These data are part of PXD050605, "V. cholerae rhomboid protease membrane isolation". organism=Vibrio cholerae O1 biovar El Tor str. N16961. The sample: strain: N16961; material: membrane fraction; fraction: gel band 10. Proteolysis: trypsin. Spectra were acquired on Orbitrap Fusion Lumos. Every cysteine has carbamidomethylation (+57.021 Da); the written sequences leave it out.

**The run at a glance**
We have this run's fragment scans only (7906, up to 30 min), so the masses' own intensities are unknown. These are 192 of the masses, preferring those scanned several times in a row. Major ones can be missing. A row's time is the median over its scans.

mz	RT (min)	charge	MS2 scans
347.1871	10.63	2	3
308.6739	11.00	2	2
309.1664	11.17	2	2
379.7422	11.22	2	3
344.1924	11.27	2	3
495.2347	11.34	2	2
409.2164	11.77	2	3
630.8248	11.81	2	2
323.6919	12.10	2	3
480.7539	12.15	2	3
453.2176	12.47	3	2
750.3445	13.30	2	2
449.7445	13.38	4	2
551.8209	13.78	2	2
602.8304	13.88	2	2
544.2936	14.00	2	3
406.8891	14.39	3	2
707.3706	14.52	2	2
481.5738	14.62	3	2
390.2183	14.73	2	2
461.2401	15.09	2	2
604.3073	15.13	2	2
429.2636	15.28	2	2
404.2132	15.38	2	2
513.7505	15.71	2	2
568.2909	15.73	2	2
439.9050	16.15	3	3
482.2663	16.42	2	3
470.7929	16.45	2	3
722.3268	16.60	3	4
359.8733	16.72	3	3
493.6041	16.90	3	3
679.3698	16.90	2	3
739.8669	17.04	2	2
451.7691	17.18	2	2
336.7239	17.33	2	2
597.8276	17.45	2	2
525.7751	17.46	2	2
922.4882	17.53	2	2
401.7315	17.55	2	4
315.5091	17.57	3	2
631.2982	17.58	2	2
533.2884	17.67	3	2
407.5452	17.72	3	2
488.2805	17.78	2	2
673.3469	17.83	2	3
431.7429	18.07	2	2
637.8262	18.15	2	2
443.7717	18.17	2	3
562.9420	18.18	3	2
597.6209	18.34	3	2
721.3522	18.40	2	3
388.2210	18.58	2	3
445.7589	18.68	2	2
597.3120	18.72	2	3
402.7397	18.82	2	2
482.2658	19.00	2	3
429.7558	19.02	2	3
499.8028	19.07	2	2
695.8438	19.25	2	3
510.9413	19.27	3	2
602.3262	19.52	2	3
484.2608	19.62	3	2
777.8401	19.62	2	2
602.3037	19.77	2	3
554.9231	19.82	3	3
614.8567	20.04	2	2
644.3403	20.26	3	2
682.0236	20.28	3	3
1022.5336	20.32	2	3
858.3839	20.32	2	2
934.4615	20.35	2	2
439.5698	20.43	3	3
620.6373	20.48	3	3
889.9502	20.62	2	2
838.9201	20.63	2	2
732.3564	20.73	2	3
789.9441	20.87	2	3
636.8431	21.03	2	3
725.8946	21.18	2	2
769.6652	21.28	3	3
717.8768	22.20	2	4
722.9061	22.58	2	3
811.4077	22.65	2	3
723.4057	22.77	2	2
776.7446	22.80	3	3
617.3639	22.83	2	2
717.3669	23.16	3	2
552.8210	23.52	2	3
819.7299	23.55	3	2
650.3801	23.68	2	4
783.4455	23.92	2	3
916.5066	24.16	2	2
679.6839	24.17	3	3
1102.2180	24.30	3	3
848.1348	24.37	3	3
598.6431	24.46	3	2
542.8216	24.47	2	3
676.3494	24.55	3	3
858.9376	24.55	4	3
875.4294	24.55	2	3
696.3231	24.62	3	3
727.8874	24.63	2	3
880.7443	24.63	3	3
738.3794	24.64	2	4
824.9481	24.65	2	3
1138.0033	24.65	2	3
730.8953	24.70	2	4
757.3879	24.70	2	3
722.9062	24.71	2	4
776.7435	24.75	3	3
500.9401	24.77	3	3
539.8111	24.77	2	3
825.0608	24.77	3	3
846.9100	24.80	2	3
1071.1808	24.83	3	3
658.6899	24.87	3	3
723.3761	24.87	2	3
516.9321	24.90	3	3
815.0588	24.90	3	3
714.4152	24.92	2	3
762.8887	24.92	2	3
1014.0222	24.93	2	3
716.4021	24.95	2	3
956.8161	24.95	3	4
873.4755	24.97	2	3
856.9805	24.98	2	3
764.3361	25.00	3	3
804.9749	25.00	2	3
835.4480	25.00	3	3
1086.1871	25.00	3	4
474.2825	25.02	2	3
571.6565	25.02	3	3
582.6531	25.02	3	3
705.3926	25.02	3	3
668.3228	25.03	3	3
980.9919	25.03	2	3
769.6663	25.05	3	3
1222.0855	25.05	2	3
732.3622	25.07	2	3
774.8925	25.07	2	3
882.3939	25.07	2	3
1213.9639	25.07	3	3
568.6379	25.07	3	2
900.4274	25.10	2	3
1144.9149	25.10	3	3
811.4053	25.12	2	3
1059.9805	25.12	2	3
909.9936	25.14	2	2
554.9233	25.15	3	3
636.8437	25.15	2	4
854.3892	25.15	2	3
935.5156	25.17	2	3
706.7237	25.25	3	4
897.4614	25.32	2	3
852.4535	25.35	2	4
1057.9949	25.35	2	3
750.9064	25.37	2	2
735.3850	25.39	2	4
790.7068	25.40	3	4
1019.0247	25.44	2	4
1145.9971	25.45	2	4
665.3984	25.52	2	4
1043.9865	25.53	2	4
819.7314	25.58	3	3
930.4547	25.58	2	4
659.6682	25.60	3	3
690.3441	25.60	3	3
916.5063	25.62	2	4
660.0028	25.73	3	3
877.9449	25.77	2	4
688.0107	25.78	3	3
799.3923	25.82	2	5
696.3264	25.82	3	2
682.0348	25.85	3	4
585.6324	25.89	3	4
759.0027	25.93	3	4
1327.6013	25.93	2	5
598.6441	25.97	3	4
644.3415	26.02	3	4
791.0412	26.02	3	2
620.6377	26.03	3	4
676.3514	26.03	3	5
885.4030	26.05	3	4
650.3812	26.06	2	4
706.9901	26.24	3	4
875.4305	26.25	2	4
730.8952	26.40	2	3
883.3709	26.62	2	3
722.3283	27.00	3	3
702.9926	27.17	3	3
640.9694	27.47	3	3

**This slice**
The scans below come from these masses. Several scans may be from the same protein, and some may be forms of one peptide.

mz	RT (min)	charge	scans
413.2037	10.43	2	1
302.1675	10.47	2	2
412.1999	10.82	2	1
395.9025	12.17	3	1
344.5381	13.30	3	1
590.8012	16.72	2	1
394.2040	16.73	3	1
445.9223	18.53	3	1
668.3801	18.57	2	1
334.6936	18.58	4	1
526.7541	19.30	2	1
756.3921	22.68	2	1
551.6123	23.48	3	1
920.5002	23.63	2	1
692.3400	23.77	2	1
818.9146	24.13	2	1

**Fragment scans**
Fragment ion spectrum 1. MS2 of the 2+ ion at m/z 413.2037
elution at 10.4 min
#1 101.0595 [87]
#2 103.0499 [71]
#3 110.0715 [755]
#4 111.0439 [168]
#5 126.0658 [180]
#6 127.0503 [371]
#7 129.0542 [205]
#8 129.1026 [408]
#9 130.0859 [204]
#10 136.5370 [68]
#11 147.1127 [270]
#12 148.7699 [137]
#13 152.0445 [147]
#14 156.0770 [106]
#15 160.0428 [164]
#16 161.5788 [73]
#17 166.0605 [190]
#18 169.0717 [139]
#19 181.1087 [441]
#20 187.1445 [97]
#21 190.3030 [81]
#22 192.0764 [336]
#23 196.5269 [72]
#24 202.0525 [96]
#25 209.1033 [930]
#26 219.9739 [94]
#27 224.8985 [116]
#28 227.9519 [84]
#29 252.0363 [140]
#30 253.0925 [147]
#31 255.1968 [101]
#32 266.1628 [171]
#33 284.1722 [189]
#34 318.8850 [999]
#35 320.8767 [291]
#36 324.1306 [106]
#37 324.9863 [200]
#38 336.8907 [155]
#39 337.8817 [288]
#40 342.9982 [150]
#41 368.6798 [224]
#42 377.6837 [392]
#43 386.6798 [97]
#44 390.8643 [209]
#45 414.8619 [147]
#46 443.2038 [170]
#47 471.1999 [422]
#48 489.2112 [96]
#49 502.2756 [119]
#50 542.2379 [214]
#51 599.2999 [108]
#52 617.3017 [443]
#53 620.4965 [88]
First choice: AHDFAHK
Assignment confidence: almost certain
Source protein: Transcriptional regulator, TetR family (VC_A0917, Q9KL32)
Matched peaks:
  110.0715 imm H
  129.1026 y1-H2O
  130.0859 y1-NH3
  147.1127 y1
  181.1087 a2
  209.1033 b2
  253.0925 HD internal
  266.1628 y2-H2O
  284.1722 y2
  324.1306 b3
  368.6798 y6-H2O++
  377.6837 y6++
  443.2038 a4
  471.1999 b4
  502.2756 y4
  542.2379 b5
  599.2999 y5-H2O
  617.3017 y5

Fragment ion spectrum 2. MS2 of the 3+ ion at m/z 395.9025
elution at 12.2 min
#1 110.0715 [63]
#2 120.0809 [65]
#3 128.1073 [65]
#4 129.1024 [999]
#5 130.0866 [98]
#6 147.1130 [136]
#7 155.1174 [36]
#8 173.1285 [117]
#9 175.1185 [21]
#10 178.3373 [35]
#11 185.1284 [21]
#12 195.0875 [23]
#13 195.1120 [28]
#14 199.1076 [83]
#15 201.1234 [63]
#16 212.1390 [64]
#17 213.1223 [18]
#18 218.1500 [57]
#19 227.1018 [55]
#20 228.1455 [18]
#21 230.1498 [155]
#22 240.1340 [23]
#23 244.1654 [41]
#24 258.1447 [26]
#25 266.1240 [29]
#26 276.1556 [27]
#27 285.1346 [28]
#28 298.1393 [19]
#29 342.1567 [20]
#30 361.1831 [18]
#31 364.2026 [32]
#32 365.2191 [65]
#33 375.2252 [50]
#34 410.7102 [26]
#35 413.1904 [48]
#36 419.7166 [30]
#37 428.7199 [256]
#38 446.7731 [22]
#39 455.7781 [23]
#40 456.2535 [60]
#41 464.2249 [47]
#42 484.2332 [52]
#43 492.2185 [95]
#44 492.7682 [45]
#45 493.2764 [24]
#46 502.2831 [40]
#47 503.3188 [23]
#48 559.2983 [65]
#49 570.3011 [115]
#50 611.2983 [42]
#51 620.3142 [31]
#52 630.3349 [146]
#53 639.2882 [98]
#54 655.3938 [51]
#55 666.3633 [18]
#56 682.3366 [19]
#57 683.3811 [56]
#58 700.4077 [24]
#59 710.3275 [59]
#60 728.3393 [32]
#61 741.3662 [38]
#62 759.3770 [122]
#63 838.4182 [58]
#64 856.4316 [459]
First choice: ARVENIKVEK
Assignment confidence: highly likely
Source protein: Integration host factor subunit alpha (ihfA, Q9KSN4)
Matched peaks:
  129.1024 y1-H2O
  130.0866 y1-NH3
  147.1130 y1
  228.1455 b2
  258.1447 y2-H2O
  276.1556 y2
  375.2252 y3
  446.7731 b8-H2O++
  455.7781 b8++
  456.2535 b4
  503.3188 y4
  570.3011 b5
  655.3938 a6
  666.3633 b6-NH3
  683.3811 b6
Apparently also in the isolation window: VTKPEAGHFAK/3 at m/z 395.55, with b2 201.1234, y2 218.1500, y3 365.2191, y5 559.2983, y6 630.3349, y7 759.3770, y8 856.4316

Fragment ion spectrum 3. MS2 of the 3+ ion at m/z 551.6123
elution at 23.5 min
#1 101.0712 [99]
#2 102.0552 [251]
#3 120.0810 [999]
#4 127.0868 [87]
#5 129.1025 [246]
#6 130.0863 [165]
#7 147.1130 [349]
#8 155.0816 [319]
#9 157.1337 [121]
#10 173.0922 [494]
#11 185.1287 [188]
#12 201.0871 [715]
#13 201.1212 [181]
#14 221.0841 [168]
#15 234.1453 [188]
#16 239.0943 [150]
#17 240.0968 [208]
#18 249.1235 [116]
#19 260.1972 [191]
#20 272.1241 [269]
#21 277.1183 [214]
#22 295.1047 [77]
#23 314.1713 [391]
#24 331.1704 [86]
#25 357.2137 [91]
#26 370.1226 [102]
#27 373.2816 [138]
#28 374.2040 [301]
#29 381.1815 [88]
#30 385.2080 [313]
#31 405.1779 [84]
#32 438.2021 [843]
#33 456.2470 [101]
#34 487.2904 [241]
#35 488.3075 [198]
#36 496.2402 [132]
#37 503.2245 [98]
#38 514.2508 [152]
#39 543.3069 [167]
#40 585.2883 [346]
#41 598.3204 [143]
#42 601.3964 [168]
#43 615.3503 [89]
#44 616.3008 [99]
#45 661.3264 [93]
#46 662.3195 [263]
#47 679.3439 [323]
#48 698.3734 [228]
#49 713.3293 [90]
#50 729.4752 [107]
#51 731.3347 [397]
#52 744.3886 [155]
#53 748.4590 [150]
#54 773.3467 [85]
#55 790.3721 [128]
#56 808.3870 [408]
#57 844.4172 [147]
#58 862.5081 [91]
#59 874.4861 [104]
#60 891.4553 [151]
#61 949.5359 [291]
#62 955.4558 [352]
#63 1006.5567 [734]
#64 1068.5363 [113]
First choice: AELAEALFEQLGM(+15.99)SK
Assignment confidence: almost certain
Source protein: Integration host factor subunit alpha (ihfA, Q9KSN4)
Matched peaks:
  101.0712 imm Q
  102.0552 imm E
  120.0810 imm F
  129.1025 y1-H2O
  130.0863 y1-NH3
  147.1130 y1
  157.1337 LA-CO internal
  173.0922 a2
  185.1287 LA internal
  201.0871 b2
  234.1453 y2
  249.1235 FE-CO internal
  272.1241 AEA internal
  277.1183 FE internal
  314.1713 b3
  331.1704 y6-H2O++
  357.2137 a4
  374.2040 y4-CH4SO
  381.1815 y3
  385.2080 b4
  405.1779 FEQ internal
  438.2021 y4
  487.2904 y5-CH4SO
  496.2402 b5-H2O
  514.2508 b5
  585.2883 b6
  615.3503 y6-CH4SO
  662.3195 y6-NH3
  679.3439 y6
  698.3734 b7
  744.3886 y7-CH4SO
  790.3721 y7-H2O
  808.3870 y7
  891.4553 y8-CH4SO
  955.4558 y8
  1068.5363 y9

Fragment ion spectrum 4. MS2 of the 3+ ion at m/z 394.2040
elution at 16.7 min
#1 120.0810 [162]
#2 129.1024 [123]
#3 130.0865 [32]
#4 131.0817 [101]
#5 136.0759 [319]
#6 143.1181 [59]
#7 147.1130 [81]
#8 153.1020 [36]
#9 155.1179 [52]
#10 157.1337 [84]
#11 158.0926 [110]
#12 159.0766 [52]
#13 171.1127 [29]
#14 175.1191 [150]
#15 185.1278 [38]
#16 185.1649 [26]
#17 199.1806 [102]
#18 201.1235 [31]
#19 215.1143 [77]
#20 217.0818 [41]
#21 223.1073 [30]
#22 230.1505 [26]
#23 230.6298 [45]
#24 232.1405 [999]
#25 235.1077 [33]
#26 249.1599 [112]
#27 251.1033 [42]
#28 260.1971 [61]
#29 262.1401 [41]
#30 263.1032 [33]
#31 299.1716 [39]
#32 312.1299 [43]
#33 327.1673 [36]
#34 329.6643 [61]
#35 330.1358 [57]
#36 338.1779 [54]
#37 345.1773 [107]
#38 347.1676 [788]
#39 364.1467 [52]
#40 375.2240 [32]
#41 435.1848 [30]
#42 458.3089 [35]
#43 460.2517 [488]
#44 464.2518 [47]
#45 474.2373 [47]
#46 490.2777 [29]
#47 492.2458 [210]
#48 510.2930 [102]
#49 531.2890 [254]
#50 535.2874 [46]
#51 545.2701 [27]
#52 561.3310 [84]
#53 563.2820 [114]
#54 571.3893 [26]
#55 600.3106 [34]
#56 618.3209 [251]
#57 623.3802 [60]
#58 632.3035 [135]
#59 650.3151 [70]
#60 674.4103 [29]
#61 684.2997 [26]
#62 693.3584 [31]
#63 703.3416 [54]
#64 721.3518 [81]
First choice: KTDFASALDGR
Assignment confidence: almost certain
Source protein: Transcriptional regulator, TetR family (VC_A0917, Q9KL32)
Matched peaks:
  120.0810 imm F
  131.0817 AS-CO internal
  157.1337 AL-CO internal
  158.0926 y1-NH3
  159.0766 AS internal
  175.1191 y1
  185.1278 AL internal
  215.1143 y2-NH3
  217.0818 TD internal
  230.1505 b2
  230.6298 y4++
  232.1405 y2
  235.1077 DF-CO internal
  263.1032 DF internal
  327.1673 b3-H2O
  345.1773 b3
  347.1676 y3
  435.1848 TDFA internal
  460.2517 y4
  464.2518 a4
  474.2373 b4-H2O
  492.2458 b4
  531.2890 y5
  535.2874 a5
  545.2701 b5-H2O
  563.2820 b5
  600.3106 y6-H2O
  618.3209 y6
  632.3035 b6-H2O
  650.3151 b6
  693.3584 a7
  703.3416 b7-H2O
  721.3518 b7

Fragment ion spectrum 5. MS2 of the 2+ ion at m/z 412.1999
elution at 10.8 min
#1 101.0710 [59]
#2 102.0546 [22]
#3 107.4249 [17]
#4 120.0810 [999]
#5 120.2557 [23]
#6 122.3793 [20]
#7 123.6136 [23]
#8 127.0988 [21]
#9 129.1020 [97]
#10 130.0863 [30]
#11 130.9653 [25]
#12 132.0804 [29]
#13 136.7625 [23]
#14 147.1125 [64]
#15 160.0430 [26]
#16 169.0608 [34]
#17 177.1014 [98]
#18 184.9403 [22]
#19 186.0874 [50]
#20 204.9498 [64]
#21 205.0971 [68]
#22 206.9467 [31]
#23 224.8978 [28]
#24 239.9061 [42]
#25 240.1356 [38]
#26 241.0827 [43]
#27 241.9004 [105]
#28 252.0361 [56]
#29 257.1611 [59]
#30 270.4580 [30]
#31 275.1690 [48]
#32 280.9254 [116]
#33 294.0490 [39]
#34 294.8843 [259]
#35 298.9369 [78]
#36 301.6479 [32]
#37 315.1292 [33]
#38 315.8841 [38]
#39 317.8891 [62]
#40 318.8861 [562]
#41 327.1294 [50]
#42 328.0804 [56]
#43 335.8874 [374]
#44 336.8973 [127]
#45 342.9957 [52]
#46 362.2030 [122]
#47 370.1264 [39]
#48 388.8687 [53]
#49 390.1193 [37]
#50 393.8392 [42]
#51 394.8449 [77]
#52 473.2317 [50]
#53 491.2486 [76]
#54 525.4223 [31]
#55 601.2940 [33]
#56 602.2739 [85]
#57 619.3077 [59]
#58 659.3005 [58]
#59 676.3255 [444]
First choice: FGQESQK
Assignment confidence: almost certain
Source protein: Transcriptional regulator, TetR family (VC_A0917, Q9KL32)
Matched peaks:
  101.0710 imm Q
  102.0546 imm E
  120.0810 imm F
  129.1020 y1-H2O
  130.0863 y1-NH3
  147.1125 y1
  177.1014 a2
  186.0874 GQ internal
  205.0971 b2
  257.1611 y2-H2O
  275.1690 y2
  315.1292 GQE internal
  362.2030 y3
  473.2317 y4-H2O
  491.2486 y4
  601.2940 y5-H2O
  602.2739 y5-NH3
  619.3077 y5
  659.3005 y6-NH3
  676.3255 y6

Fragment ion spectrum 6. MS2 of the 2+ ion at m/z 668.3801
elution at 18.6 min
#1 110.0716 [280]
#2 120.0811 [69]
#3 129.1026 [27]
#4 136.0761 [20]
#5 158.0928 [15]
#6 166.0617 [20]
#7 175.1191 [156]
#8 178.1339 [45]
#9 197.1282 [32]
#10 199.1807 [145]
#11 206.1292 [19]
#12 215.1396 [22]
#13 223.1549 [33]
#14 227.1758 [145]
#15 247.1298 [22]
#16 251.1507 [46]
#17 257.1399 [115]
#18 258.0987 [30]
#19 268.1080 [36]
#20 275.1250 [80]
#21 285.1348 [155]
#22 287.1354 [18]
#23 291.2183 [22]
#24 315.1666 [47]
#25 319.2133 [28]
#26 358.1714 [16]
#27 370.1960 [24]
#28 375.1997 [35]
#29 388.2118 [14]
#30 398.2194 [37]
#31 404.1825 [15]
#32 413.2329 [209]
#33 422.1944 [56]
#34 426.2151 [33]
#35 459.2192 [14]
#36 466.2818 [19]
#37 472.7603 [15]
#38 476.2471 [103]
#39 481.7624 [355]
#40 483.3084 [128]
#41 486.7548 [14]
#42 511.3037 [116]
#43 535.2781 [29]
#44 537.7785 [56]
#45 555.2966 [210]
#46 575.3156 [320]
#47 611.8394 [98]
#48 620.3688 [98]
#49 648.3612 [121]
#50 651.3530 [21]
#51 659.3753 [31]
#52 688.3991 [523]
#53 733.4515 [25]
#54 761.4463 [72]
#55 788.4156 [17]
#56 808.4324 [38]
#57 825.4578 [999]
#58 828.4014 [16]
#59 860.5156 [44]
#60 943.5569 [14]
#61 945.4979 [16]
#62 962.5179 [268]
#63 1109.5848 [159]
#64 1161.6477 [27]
First choice: LLFHHIVTAER
Assignment confidence: almost certain
Source protein: Transcriptional regulator, TetR family (VC_A0917, Q9KL32)
Matched peaks:
  110.0716 imm H
  120.0811 imm F
  158.0928 y1-NH3
  175.1191 y1
  199.1807 a2
  223.1549 HI-CO internal
  227.1758 b2
  247.1298 HH-CO internal
  251.1507 HI internal
  257.1399 FH-CO internal
  275.1250 HH internal
  285.1348 FH internal
  287.1354 y2-NH3
  358.1714 y3-NH3
  375.1997 y3
  388.2118 HHI internal
  398.2194 LFH internal
  413.2329 y7++
  422.1944 FHH internal
  459.2192 y4-NH3
  472.7603 y8-H2O++
  476.2471 y4
  481.7624 y8++
  483.3084 a4
  511.3037 b4
  535.2781 LFHH internal
  555.2966 y9++
  575.3156 y5
  611.8394 y10++
  620.3688 a5
  648.3612 b5
  659.3753 p-H2O++
  688.3991 y6
  733.4515 a6
  761.4463 b6
  808.4324 y7-NH3
  825.4578 y7
  860.5156 b7
  943.5569 b8-H2O
  945.4979 y8-NH3
  962.5179 y8
  1109.5848 y9
  1161.6477 b10

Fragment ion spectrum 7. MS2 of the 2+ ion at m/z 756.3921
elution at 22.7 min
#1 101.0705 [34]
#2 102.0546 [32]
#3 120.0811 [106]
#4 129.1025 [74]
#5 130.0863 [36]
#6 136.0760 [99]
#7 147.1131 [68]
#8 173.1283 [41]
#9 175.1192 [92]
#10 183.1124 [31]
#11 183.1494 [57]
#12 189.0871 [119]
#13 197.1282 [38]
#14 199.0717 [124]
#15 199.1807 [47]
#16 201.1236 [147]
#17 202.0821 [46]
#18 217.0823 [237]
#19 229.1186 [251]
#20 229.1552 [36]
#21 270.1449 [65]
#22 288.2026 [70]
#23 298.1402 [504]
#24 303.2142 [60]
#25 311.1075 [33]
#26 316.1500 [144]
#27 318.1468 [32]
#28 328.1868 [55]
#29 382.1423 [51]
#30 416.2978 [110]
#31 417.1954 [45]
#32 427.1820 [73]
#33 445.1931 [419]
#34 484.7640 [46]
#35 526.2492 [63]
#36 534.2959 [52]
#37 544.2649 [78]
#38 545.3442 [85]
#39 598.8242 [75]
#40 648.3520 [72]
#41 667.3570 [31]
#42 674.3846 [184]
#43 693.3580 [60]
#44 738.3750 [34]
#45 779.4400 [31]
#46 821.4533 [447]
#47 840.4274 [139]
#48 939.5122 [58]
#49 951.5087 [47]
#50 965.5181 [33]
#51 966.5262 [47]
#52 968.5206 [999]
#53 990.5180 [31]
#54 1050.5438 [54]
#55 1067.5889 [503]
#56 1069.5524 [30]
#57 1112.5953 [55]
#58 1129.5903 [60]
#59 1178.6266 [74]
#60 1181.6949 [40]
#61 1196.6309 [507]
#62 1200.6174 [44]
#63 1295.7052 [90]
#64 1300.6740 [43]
First choice: DTVEVFFEEIRK
Assignment confidence: almost certain
Source protein: Integration host factor subunit alpha (ihfA, Q9KSN4)
Matched peaks:
  102.0546 imm E
  120.0811 imm F
  129.1025 y1-H2O
  130.0863 y1-NH3
  147.1131 y1
  173.1283 TV-CO internal
  183.1124 TV-H2O internal
  189.0871 a2
  199.0717 b2-H2O
  201.1236 TV internal
  217.0823 b2
  229.1186 VE internal
  298.1402 b3-H2O
  303.2142 y2
  316.1500 b3
  328.1868 VEV internal
  416.2978 y3
  417.1954 a4
  427.1820 b4-H2O
  445.1931 b4
  484.7640 y7++
  526.2492 b5-H2O
  534.2959 y8++
  544.2649 b5
  545.3442 y4
  598.8242 y9++
  648.3520 y10++
  674.3846 y5
  821.4533 y6
  968.5206 y7
  1067.5889 y8
  1178.6266 y9-H2O
  1196.6309 y9
  1295.7052 y10

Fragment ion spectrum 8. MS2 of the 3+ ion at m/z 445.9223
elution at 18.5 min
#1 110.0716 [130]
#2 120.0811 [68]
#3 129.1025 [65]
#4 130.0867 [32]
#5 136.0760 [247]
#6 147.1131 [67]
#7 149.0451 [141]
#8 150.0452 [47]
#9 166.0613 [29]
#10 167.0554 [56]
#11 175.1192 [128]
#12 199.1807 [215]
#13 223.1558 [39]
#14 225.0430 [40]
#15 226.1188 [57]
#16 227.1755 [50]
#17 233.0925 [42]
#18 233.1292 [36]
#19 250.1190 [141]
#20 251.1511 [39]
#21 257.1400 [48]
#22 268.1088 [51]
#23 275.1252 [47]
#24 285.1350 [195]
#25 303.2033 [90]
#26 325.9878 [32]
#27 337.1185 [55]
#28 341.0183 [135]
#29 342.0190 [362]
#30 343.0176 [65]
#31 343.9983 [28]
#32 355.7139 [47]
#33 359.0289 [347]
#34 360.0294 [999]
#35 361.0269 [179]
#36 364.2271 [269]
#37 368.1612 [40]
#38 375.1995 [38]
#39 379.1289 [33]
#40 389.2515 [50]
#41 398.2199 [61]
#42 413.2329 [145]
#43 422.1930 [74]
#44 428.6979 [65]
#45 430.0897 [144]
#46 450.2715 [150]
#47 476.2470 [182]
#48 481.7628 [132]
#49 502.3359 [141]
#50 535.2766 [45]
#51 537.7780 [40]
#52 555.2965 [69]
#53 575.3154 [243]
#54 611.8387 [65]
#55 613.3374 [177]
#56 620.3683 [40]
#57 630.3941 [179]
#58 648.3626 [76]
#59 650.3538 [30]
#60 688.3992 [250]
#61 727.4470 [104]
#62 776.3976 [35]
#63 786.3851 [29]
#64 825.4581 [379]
Same neutral mass as scan 6, in a different charge state and at about the same time. Recurring here: that scan's y4, y5, y6, y7, y7++, y8++, y9++ and y10++.
First choice: LLFHHIVTAER
Assignment confidence: almost certain
Source protein: Transcriptional regulator, TetR family (VC_A0917, Q9KL32)
Matched peaks:
  110.0716 imm H
  120.0811 imm F
  175.1192 y1
  199.1807 a2
  227.1755 b2
  375.1995 y3
  398.2199 LFH internal
  413.2329 y7++
  422.1930 FHH internal
  476.2470 y4
  481.7628 y8++
  535.2766 LFHH internal
  555.2965 y9++
  575.3154 y5
  611.8387 y10++
  620.3683 a5
  648.3626 b5
  688.3992 y6
  825.4581 y7
Apparently also in the isolation window: YPQLTIR/2 at m/z 445.76, with y3 389.2515, y4 502.3359, y5 630.3941, y6 727.4470

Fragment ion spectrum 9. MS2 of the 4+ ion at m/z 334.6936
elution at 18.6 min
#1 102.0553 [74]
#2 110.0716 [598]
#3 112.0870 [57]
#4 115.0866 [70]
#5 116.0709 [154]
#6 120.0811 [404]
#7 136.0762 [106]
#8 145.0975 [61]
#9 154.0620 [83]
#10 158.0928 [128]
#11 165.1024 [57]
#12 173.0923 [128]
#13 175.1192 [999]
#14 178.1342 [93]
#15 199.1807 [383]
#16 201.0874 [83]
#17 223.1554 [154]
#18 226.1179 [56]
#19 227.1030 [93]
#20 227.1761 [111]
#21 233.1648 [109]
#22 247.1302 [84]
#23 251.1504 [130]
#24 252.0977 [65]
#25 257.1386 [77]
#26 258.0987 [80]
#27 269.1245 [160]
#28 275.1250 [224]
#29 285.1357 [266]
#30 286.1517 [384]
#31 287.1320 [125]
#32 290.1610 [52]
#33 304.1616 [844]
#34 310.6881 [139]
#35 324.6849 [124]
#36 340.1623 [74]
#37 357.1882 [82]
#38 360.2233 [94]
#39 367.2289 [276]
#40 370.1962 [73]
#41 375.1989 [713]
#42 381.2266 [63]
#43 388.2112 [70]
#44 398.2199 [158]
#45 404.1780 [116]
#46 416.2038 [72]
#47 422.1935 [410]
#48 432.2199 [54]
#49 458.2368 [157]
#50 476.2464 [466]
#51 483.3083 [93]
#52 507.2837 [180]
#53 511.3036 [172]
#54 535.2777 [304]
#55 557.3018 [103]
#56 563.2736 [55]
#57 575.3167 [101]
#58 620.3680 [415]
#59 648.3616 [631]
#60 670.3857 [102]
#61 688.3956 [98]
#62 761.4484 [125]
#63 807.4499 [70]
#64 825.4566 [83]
Same neutral mass as scan 8, at another charge and at about the same time. Recurring here: that scan's b2, b5, y1, y3, y4, y5, y6 and y7.
First choice: LLFHHIVTAER
Assignment confidence: almost certain
Source protein: Transcriptional regulator, TetR family (VC_A0917, Q9KL32)
Matched peaks:
  102.0553 imm E
  110.0716 imm H
  112.0870 imm R-NH3
  120.0811 imm F
  145.0975 TA-CO internal
  158.0928 y1-NH3
  173.0923 TA internal
  175.1192 y1
  199.1807 a2
  201.0874 AE internal
  223.1554 HI-CO internal
  227.1761 b2
  247.1302 HH-CO internal
  251.1504 HI internal
  257.1386 FH-CO internal
  275.1250 HH internal
  285.1357 FH internal
  286.1517 y2-H2O
  287.1320 y2-NH3
  304.1616 y2
  324.6849 b5++
  357.1882 y3-H2O
  375.1989 y3
  381.2266 b6++
  388.2112 HHI internal
  398.2199 LFH internal
  422.1935 FHH internal
  458.2368 y4-H2O
  476.2464 y4
  483.3083 a4
  511.3036 b4
  535.2777 LFHH internal
  557.3018 y5-H2O
  575.3167 y5
  620.3680 a5
  648.3616 b5
  670.3857 y6-H2O
  688.3956 y6
  761.4484 b6
  807.4499 y7-H2O
  825.4566 y7

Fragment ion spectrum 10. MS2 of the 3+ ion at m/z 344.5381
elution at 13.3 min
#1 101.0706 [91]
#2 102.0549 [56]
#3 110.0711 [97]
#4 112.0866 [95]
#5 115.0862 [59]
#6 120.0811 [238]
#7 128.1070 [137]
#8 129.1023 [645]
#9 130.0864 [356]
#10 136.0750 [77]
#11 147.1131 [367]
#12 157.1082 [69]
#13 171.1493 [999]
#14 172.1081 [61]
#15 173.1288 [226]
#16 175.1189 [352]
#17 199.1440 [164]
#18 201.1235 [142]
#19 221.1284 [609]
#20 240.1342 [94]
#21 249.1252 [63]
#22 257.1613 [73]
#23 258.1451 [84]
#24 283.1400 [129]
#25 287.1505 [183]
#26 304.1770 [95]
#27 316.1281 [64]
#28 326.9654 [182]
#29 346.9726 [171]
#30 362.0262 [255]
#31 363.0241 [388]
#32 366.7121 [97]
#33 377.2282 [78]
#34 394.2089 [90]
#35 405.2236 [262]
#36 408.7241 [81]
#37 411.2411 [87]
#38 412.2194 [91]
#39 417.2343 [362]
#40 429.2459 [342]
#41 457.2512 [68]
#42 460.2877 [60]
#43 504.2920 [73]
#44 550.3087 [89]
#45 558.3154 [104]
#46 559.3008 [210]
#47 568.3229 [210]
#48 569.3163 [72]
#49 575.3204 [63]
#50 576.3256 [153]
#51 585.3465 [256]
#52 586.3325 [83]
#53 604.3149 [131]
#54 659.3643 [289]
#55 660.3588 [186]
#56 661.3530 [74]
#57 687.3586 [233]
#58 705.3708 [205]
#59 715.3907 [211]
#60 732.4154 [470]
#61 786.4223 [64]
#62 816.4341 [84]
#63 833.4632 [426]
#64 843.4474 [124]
First choice: VVTFRPGQK
Assignment confidence: almost certain
Source protein: Integration host factor subunit alpha (ihfA, Q9KSN4)
Matched peaks:
  101.0706 imm Q
  112.0866 imm R-NH3
  120.0811 imm F
  129.1023 y1-H2O
  130.0864 y1-NH3
  147.1131 y1
  171.1493 a2
  173.1288 VT-CO internal
  199.1440 b2
  201.1235 VT internal
  221.1284 TF-CO internal
  249.1252 TF internal
  257.1613 y2-H2O
  258.1451 y2-NH3
  283.1400 PGQ internal
  304.1770 FR internal
  366.7121 y6++
  405.2236 TFR internal
  408.7241 y7-NH3++
  412.2194 y4-NH3
  417.2343 y7++
  429.2459 y4
  504.2920 VTFR internal
  568.3229 y5-NH3
  585.3465 y5
  586.3325 b5-NH3
  715.3907 y6-NH3
  732.4154 y6
  816.4341 y7-NH3
  833.4632 y7

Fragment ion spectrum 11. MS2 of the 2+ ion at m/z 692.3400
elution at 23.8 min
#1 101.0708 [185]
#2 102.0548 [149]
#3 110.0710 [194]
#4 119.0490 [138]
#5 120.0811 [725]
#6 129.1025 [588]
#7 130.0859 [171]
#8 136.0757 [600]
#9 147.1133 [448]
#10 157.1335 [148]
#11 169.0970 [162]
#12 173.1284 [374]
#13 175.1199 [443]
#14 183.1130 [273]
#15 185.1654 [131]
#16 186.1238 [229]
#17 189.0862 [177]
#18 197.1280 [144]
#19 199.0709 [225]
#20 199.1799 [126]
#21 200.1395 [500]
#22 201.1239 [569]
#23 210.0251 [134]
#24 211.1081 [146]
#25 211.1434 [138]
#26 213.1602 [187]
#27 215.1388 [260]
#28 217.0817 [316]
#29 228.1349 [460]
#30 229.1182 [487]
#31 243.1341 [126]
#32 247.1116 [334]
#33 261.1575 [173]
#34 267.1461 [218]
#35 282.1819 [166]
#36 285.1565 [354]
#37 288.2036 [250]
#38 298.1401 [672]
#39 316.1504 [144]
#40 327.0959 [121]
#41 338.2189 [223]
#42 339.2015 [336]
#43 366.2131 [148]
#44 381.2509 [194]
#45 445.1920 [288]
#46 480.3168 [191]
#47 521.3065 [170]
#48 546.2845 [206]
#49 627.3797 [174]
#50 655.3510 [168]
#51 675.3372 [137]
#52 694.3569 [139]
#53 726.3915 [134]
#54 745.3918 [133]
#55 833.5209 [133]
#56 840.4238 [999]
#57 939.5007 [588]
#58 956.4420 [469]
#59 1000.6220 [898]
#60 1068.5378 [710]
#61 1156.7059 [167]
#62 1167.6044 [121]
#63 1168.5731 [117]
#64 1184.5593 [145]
Compared with scan 7, this peptide measures about 128.10 Da lighter. The peaks in common include that scan's b2, b3 and b4. Moved by the same mass: scan 7's y5 to 546.2845 (y4 here), y7 to 840.4238 (y6 here), y8 to 939.5007 (y7 here), y9 to 1068.5378 (y8 here), y10 to 1167.6044 (y9 here).
First choice: DTVEVFFEEIR
Assignment confidence: almost certain
Source protein: Integration host factor subunit alpha (ihfA, Q9KSN4)
Matched peaks:
  102.0548 imm E
  120.0811 imm F
  175.1199 y1
  189.0862 a2
  199.0709 b2-H2O
  217.0817 b2
  288.2036 y2
  298.1401 b3-H2O
  316.1504 b3
  445.1920 b4
  546.2845 y4
  840.4238 y6
  939.5007 y7
  1068.5378 y8
  1167.6044 y9

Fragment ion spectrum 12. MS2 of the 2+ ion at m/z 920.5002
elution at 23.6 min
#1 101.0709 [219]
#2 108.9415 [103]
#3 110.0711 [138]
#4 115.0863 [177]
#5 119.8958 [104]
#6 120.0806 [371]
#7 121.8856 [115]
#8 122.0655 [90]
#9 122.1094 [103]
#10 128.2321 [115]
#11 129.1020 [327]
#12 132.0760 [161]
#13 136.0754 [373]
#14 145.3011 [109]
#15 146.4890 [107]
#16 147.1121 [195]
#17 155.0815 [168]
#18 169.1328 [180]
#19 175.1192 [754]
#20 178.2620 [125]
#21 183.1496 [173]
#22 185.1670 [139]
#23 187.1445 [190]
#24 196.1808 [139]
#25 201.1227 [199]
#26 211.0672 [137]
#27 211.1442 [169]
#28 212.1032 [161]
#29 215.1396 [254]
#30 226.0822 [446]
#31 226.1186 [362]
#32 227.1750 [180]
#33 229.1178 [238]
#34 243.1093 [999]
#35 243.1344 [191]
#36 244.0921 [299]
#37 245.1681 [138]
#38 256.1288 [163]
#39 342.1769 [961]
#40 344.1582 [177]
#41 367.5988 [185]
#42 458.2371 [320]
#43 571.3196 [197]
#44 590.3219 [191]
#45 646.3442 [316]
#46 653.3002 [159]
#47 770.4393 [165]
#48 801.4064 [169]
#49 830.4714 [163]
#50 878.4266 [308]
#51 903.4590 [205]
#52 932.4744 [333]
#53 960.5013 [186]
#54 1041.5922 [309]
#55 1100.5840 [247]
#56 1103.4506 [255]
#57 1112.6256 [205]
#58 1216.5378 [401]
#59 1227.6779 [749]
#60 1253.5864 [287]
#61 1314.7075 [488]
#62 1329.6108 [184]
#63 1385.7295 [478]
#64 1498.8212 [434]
First choice: NQVIASPVALFEIPADR
Assignment confidence: almost certain
Source protein: Maltose operon periplasmic protein, putative (VC_A1027, Q9KKS3)
Matched peaks:
  101.0709 imm Q
  120.0806 imm F
  175.1192 y1
  183.1496 IP-CO internal
  211.1442 IP internal
  215.1396 EI-CO internal
  226.0822 b2-NH3
  243.1093 b2
  243.1344 EI internal
  256.1288 ASP internal
  342.1769 b3
  344.1582 y3-NH3
  458.2371 y4
  571.3196 y5
  1227.6779 y11
  1314.7075 y12
  1385.7295 y13
  1498.8212 y14

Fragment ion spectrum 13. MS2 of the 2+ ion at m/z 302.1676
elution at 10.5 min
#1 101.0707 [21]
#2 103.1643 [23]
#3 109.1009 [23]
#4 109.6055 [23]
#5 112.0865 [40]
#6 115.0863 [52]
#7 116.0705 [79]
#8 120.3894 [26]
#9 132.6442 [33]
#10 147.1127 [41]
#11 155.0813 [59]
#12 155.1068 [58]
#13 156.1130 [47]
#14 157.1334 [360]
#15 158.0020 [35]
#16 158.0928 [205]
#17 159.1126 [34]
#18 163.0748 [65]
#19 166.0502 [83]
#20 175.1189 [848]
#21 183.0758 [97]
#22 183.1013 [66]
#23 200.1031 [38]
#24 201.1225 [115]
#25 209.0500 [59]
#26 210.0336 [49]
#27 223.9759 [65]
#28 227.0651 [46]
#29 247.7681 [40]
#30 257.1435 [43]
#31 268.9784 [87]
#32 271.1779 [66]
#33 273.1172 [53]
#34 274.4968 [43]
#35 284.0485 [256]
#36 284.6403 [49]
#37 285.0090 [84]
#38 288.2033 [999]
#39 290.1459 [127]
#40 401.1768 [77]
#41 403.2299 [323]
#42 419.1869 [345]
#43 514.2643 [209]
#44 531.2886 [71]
First choice: none found

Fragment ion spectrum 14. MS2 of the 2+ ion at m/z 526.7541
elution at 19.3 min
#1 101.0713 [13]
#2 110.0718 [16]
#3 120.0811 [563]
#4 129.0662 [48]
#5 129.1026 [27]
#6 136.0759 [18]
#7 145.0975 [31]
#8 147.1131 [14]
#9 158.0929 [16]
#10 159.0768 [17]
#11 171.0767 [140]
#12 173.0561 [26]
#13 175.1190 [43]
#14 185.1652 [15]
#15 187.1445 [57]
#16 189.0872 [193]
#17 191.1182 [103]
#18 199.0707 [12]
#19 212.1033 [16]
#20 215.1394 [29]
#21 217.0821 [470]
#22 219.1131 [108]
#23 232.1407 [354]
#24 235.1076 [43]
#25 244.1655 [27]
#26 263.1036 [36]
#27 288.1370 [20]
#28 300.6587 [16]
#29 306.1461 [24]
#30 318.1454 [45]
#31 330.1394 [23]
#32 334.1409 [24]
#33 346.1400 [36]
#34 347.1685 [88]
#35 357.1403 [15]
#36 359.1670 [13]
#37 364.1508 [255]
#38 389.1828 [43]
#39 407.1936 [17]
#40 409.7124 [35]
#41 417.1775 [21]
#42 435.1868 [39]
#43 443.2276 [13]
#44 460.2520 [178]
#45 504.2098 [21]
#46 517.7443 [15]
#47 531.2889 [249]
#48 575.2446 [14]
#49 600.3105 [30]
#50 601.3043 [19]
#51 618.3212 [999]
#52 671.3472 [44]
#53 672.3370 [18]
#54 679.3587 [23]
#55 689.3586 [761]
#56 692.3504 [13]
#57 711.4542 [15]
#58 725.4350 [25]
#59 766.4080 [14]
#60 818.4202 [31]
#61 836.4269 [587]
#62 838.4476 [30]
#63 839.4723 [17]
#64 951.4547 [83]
Compared with scan 4, this peptide measures about 128.10 Da lighter. Shared peaks include that scan's y1, y2, y3, y4, y5 and y6. Shifted by that mass: scan 4's b3 to 217.0821 (b2 here), b4 to 364.1508 (b3 here), b5 to 435.1868 (b4 here).
First choice: TDFASALDGR
Assignment confidence: almost certain
Source protein: Transcriptional regulator, TetR family (VC_A0917, Q9KL32)
Matched peaks:
  120.0811 imm F
  158.0929 y1-NH3
  159.0768 AS internal
  173.0561 DG internal
  175.1190 y1
  189.0872 a2
  191.1182 FA-CO internal
  199.0707 b2-H2O
  217.0821 b2
  219.1131 FA internal
  232.1407 y2
  235.1076 DF-CO internal
  263.1036 DF internal
  288.1370 FAS-H2O internal
  300.6587 y6-H2O++
  306.1461 FAS internal
  330.1394 y3-NH3
  334.1409 DFA internal
  346.1400 b3-H2O
  347.1685 y3
  364.1508 b3
  407.1936 a4
  409.7124 y8-H2O++
  417.1775 b4-H2O
  435.1868 b4
  443.2276 y4-NH3
  460.2520 y4
  504.2098 b5-H2O
  517.7443 p-H2O++
  531.2889 y5
  575.2446 b6-H2O
  600.3105 y6-H2O
  618.3212 y6
  671.3472 y7-H2O
  672.3370 y7-NH3
  689.3586 y7
  818.4202 y8-H2O
  836.4269 y8
  951.4547 y9

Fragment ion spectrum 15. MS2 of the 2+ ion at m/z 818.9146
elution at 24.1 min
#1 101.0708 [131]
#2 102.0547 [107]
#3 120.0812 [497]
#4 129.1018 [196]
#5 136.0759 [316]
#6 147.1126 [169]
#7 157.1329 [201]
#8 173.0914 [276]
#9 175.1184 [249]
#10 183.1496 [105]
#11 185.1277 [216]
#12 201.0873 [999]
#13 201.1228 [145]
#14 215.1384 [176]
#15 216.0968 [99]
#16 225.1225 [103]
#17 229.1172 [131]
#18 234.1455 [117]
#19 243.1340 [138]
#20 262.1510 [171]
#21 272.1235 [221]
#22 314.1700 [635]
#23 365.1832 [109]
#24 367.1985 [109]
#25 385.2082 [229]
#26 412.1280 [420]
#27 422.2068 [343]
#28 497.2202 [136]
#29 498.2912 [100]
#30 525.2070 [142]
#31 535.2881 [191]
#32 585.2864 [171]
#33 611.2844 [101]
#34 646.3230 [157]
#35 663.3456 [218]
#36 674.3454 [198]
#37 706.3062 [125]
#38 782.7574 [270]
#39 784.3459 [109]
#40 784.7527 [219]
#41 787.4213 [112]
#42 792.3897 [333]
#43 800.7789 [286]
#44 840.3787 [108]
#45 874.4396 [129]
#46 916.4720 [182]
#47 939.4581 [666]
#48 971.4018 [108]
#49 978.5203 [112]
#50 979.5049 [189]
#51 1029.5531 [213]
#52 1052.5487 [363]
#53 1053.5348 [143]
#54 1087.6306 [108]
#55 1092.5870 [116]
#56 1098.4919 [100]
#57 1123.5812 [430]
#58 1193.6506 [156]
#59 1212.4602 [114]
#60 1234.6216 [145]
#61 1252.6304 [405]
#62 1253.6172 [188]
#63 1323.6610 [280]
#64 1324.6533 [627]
Relative to scan 3, the neutral mass is about 16.00 Da lighter. Recurring here: scan 3's b2, b3, b4, b6, y1 and y2. Moved by the same mass: that scan's y3 to 365.1832, y4 to 422.2068, y6 to 663.3456, y7 to 792.3897, y8 to 939.4581.
First choice: AELAEALFEQLGMSK
Assignment confidence: almost certain
Source protein: Integration host factor subunit alpha (ihfA, Q9KSN4)
Matched peaks:
  101.0708 imm Q
  102.0547 imm E
  120.0812 imm F
  129.1018 y1-H2O
  147.1126 y1
  157.1329 LA-CO internal
  173.0914 a2
  185.1277 LA internal
  201.0873 b2
  215.1384 EL-CO internal
  225.1225 EL-H2O internal
  234.1455 y2
  243.1340 EL internal
  272.1235 AEA internal
  314.1700 b3
  365.1832 y3
  367.1985 b4-H2O
  385.2082 b4
  422.2068 y4
  535.2881 y5
  585.2864 b6
  646.3230 y6-NH3
  663.3456 y6
  792.3897 y7
  939.4581 y8
  1052.5487 y9
  1123.5812 y10
  1234.6216 y11-H2O
  1252.6304 y11
  1323.6610 y12
Apparently also in the isolation window: HSIMENQMDGSVVLEITAETPR/3 at m/z 819.73, with y1 175.1184, y6 674.3454, y8 916.4720, b8 971.4018, y9 1029.5531

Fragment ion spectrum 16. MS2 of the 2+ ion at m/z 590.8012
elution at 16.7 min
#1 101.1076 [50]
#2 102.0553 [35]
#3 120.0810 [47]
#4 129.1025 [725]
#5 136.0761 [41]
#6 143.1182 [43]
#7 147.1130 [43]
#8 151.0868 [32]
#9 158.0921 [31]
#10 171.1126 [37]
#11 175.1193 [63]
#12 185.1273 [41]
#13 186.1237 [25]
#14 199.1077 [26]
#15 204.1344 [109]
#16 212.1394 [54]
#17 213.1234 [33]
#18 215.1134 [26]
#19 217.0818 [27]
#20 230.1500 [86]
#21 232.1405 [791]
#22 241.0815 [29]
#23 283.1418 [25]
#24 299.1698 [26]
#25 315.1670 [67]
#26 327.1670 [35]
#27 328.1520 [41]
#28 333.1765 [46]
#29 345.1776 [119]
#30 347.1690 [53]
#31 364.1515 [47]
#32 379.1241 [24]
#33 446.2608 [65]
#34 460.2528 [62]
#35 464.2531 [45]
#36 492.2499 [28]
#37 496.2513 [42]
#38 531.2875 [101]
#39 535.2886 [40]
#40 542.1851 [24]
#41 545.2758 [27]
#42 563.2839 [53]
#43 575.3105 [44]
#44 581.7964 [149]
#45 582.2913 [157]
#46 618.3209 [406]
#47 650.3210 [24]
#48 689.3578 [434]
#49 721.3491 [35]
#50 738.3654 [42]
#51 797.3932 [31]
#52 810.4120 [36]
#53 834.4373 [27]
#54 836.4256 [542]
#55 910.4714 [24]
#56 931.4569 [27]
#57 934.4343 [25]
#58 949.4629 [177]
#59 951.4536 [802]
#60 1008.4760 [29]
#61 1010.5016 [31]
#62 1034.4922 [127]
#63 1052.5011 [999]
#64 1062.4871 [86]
Same neutral mass as scan 4, in a different charge state and at about the same time. Recurring here: that scan's b6, b7, y1, y2, y3, y4, y5 and y6.
First choice: KTDFASALDGR
Assignment confidence: almost certain
Source protein: Transcriptional regulator, TetR family (VC_A0917, Q9KL32)
Matched peaks:
  101.1076 a1
  120.0810 imm F
  158.0921 y1-NH3
  175.1193 y1
  185.1273 AL internal
  212.1394 b2-H2O
  213.1234 b2-NH3
  215.1134 y2-NH3
  217.0818 TD internal
  230.1500 b2
  232.1405 y2
  327.1670 b3-H2O
  328.1520 b3-NH3
  345.1776 b3
  347.1690 y3
  364.1515 TDF internal
  460.2528 y4
  464.2531 a4
  492.2499 b4
  531.2875 y5
  535.2886 a5
  545.2758 b5-H2O
  563.2839 b5
  581.7964 p-H2O++
  582.2913 p-NH3++
  618.3209 y6
  650.3210 b6
  689.3578 y7
  721.3491 b7
  834.4373 b8
  836.4256 y8
  931.4569 b9-H2O
  934.4343 y9-NH3
  949.4629 b9
  951.4536 y9
  1034.4922 y10-H2O
  1052.5011 y10

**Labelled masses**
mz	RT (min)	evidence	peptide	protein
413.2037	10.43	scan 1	AHDFAHK	Transcriptional regulator, TetR family (Q9KL32)
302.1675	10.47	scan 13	not assigned	-
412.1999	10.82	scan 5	FGQESQK	Transcriptional regulator, TetR family (Q9KL32)
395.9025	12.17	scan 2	ARVENIKVEK	ihfA
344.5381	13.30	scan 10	VVTFRPGQK	ihfA
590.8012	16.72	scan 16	KTDFASALDGR	Transcriptional regulator, TetR family (Q9KL32)
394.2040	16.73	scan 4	KTDFASALDGR	Transcriptional regulator, TetR family (Q9KL32)
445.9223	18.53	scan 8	LLFHHIVTAER	Transcriptional regulator, TetR family (Q9KL32)
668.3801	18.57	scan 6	LLFHHIVTAER	Transcriptional regulator, TetR family (Q9KL32)
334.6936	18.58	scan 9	LLFHHIVTAER	Transcriptional regulator, TetR family (Q9KL32)
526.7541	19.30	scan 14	TDFASALDGR	Transcriptional regulator, TetR family (Q9KL32)
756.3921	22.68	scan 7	DTVEVFFEEIRK	ihfA
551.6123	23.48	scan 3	AELAEALFEQLGM(+15.99)SK	ihfA
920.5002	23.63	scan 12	NQVIASPVALFEIPADR	Maltose operon periplasmic protein, putative (Q9KKS3)
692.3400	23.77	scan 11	DTVEVFFEEIR	ihfA
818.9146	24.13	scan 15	AELAEALFEQLGMSK	ihfA

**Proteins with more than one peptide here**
- Scans 1, 4, 5, 6, 8, 9, 14 and 16: 5 peptides of Transcriptional regulator, TetR family (VC_A0917, Q9KL32). These scans cover residues 63-73, 110-127 and 140-146 of its 161 residues.
- Scans 2, 3, 7, 10, 11 and 15: 5 peptides of Integration host factor subunit alpha (ihfA, Q9KSN4). These scans cover residues 6-20, 25-36, 78-86 and 89-98 of its 98 residues.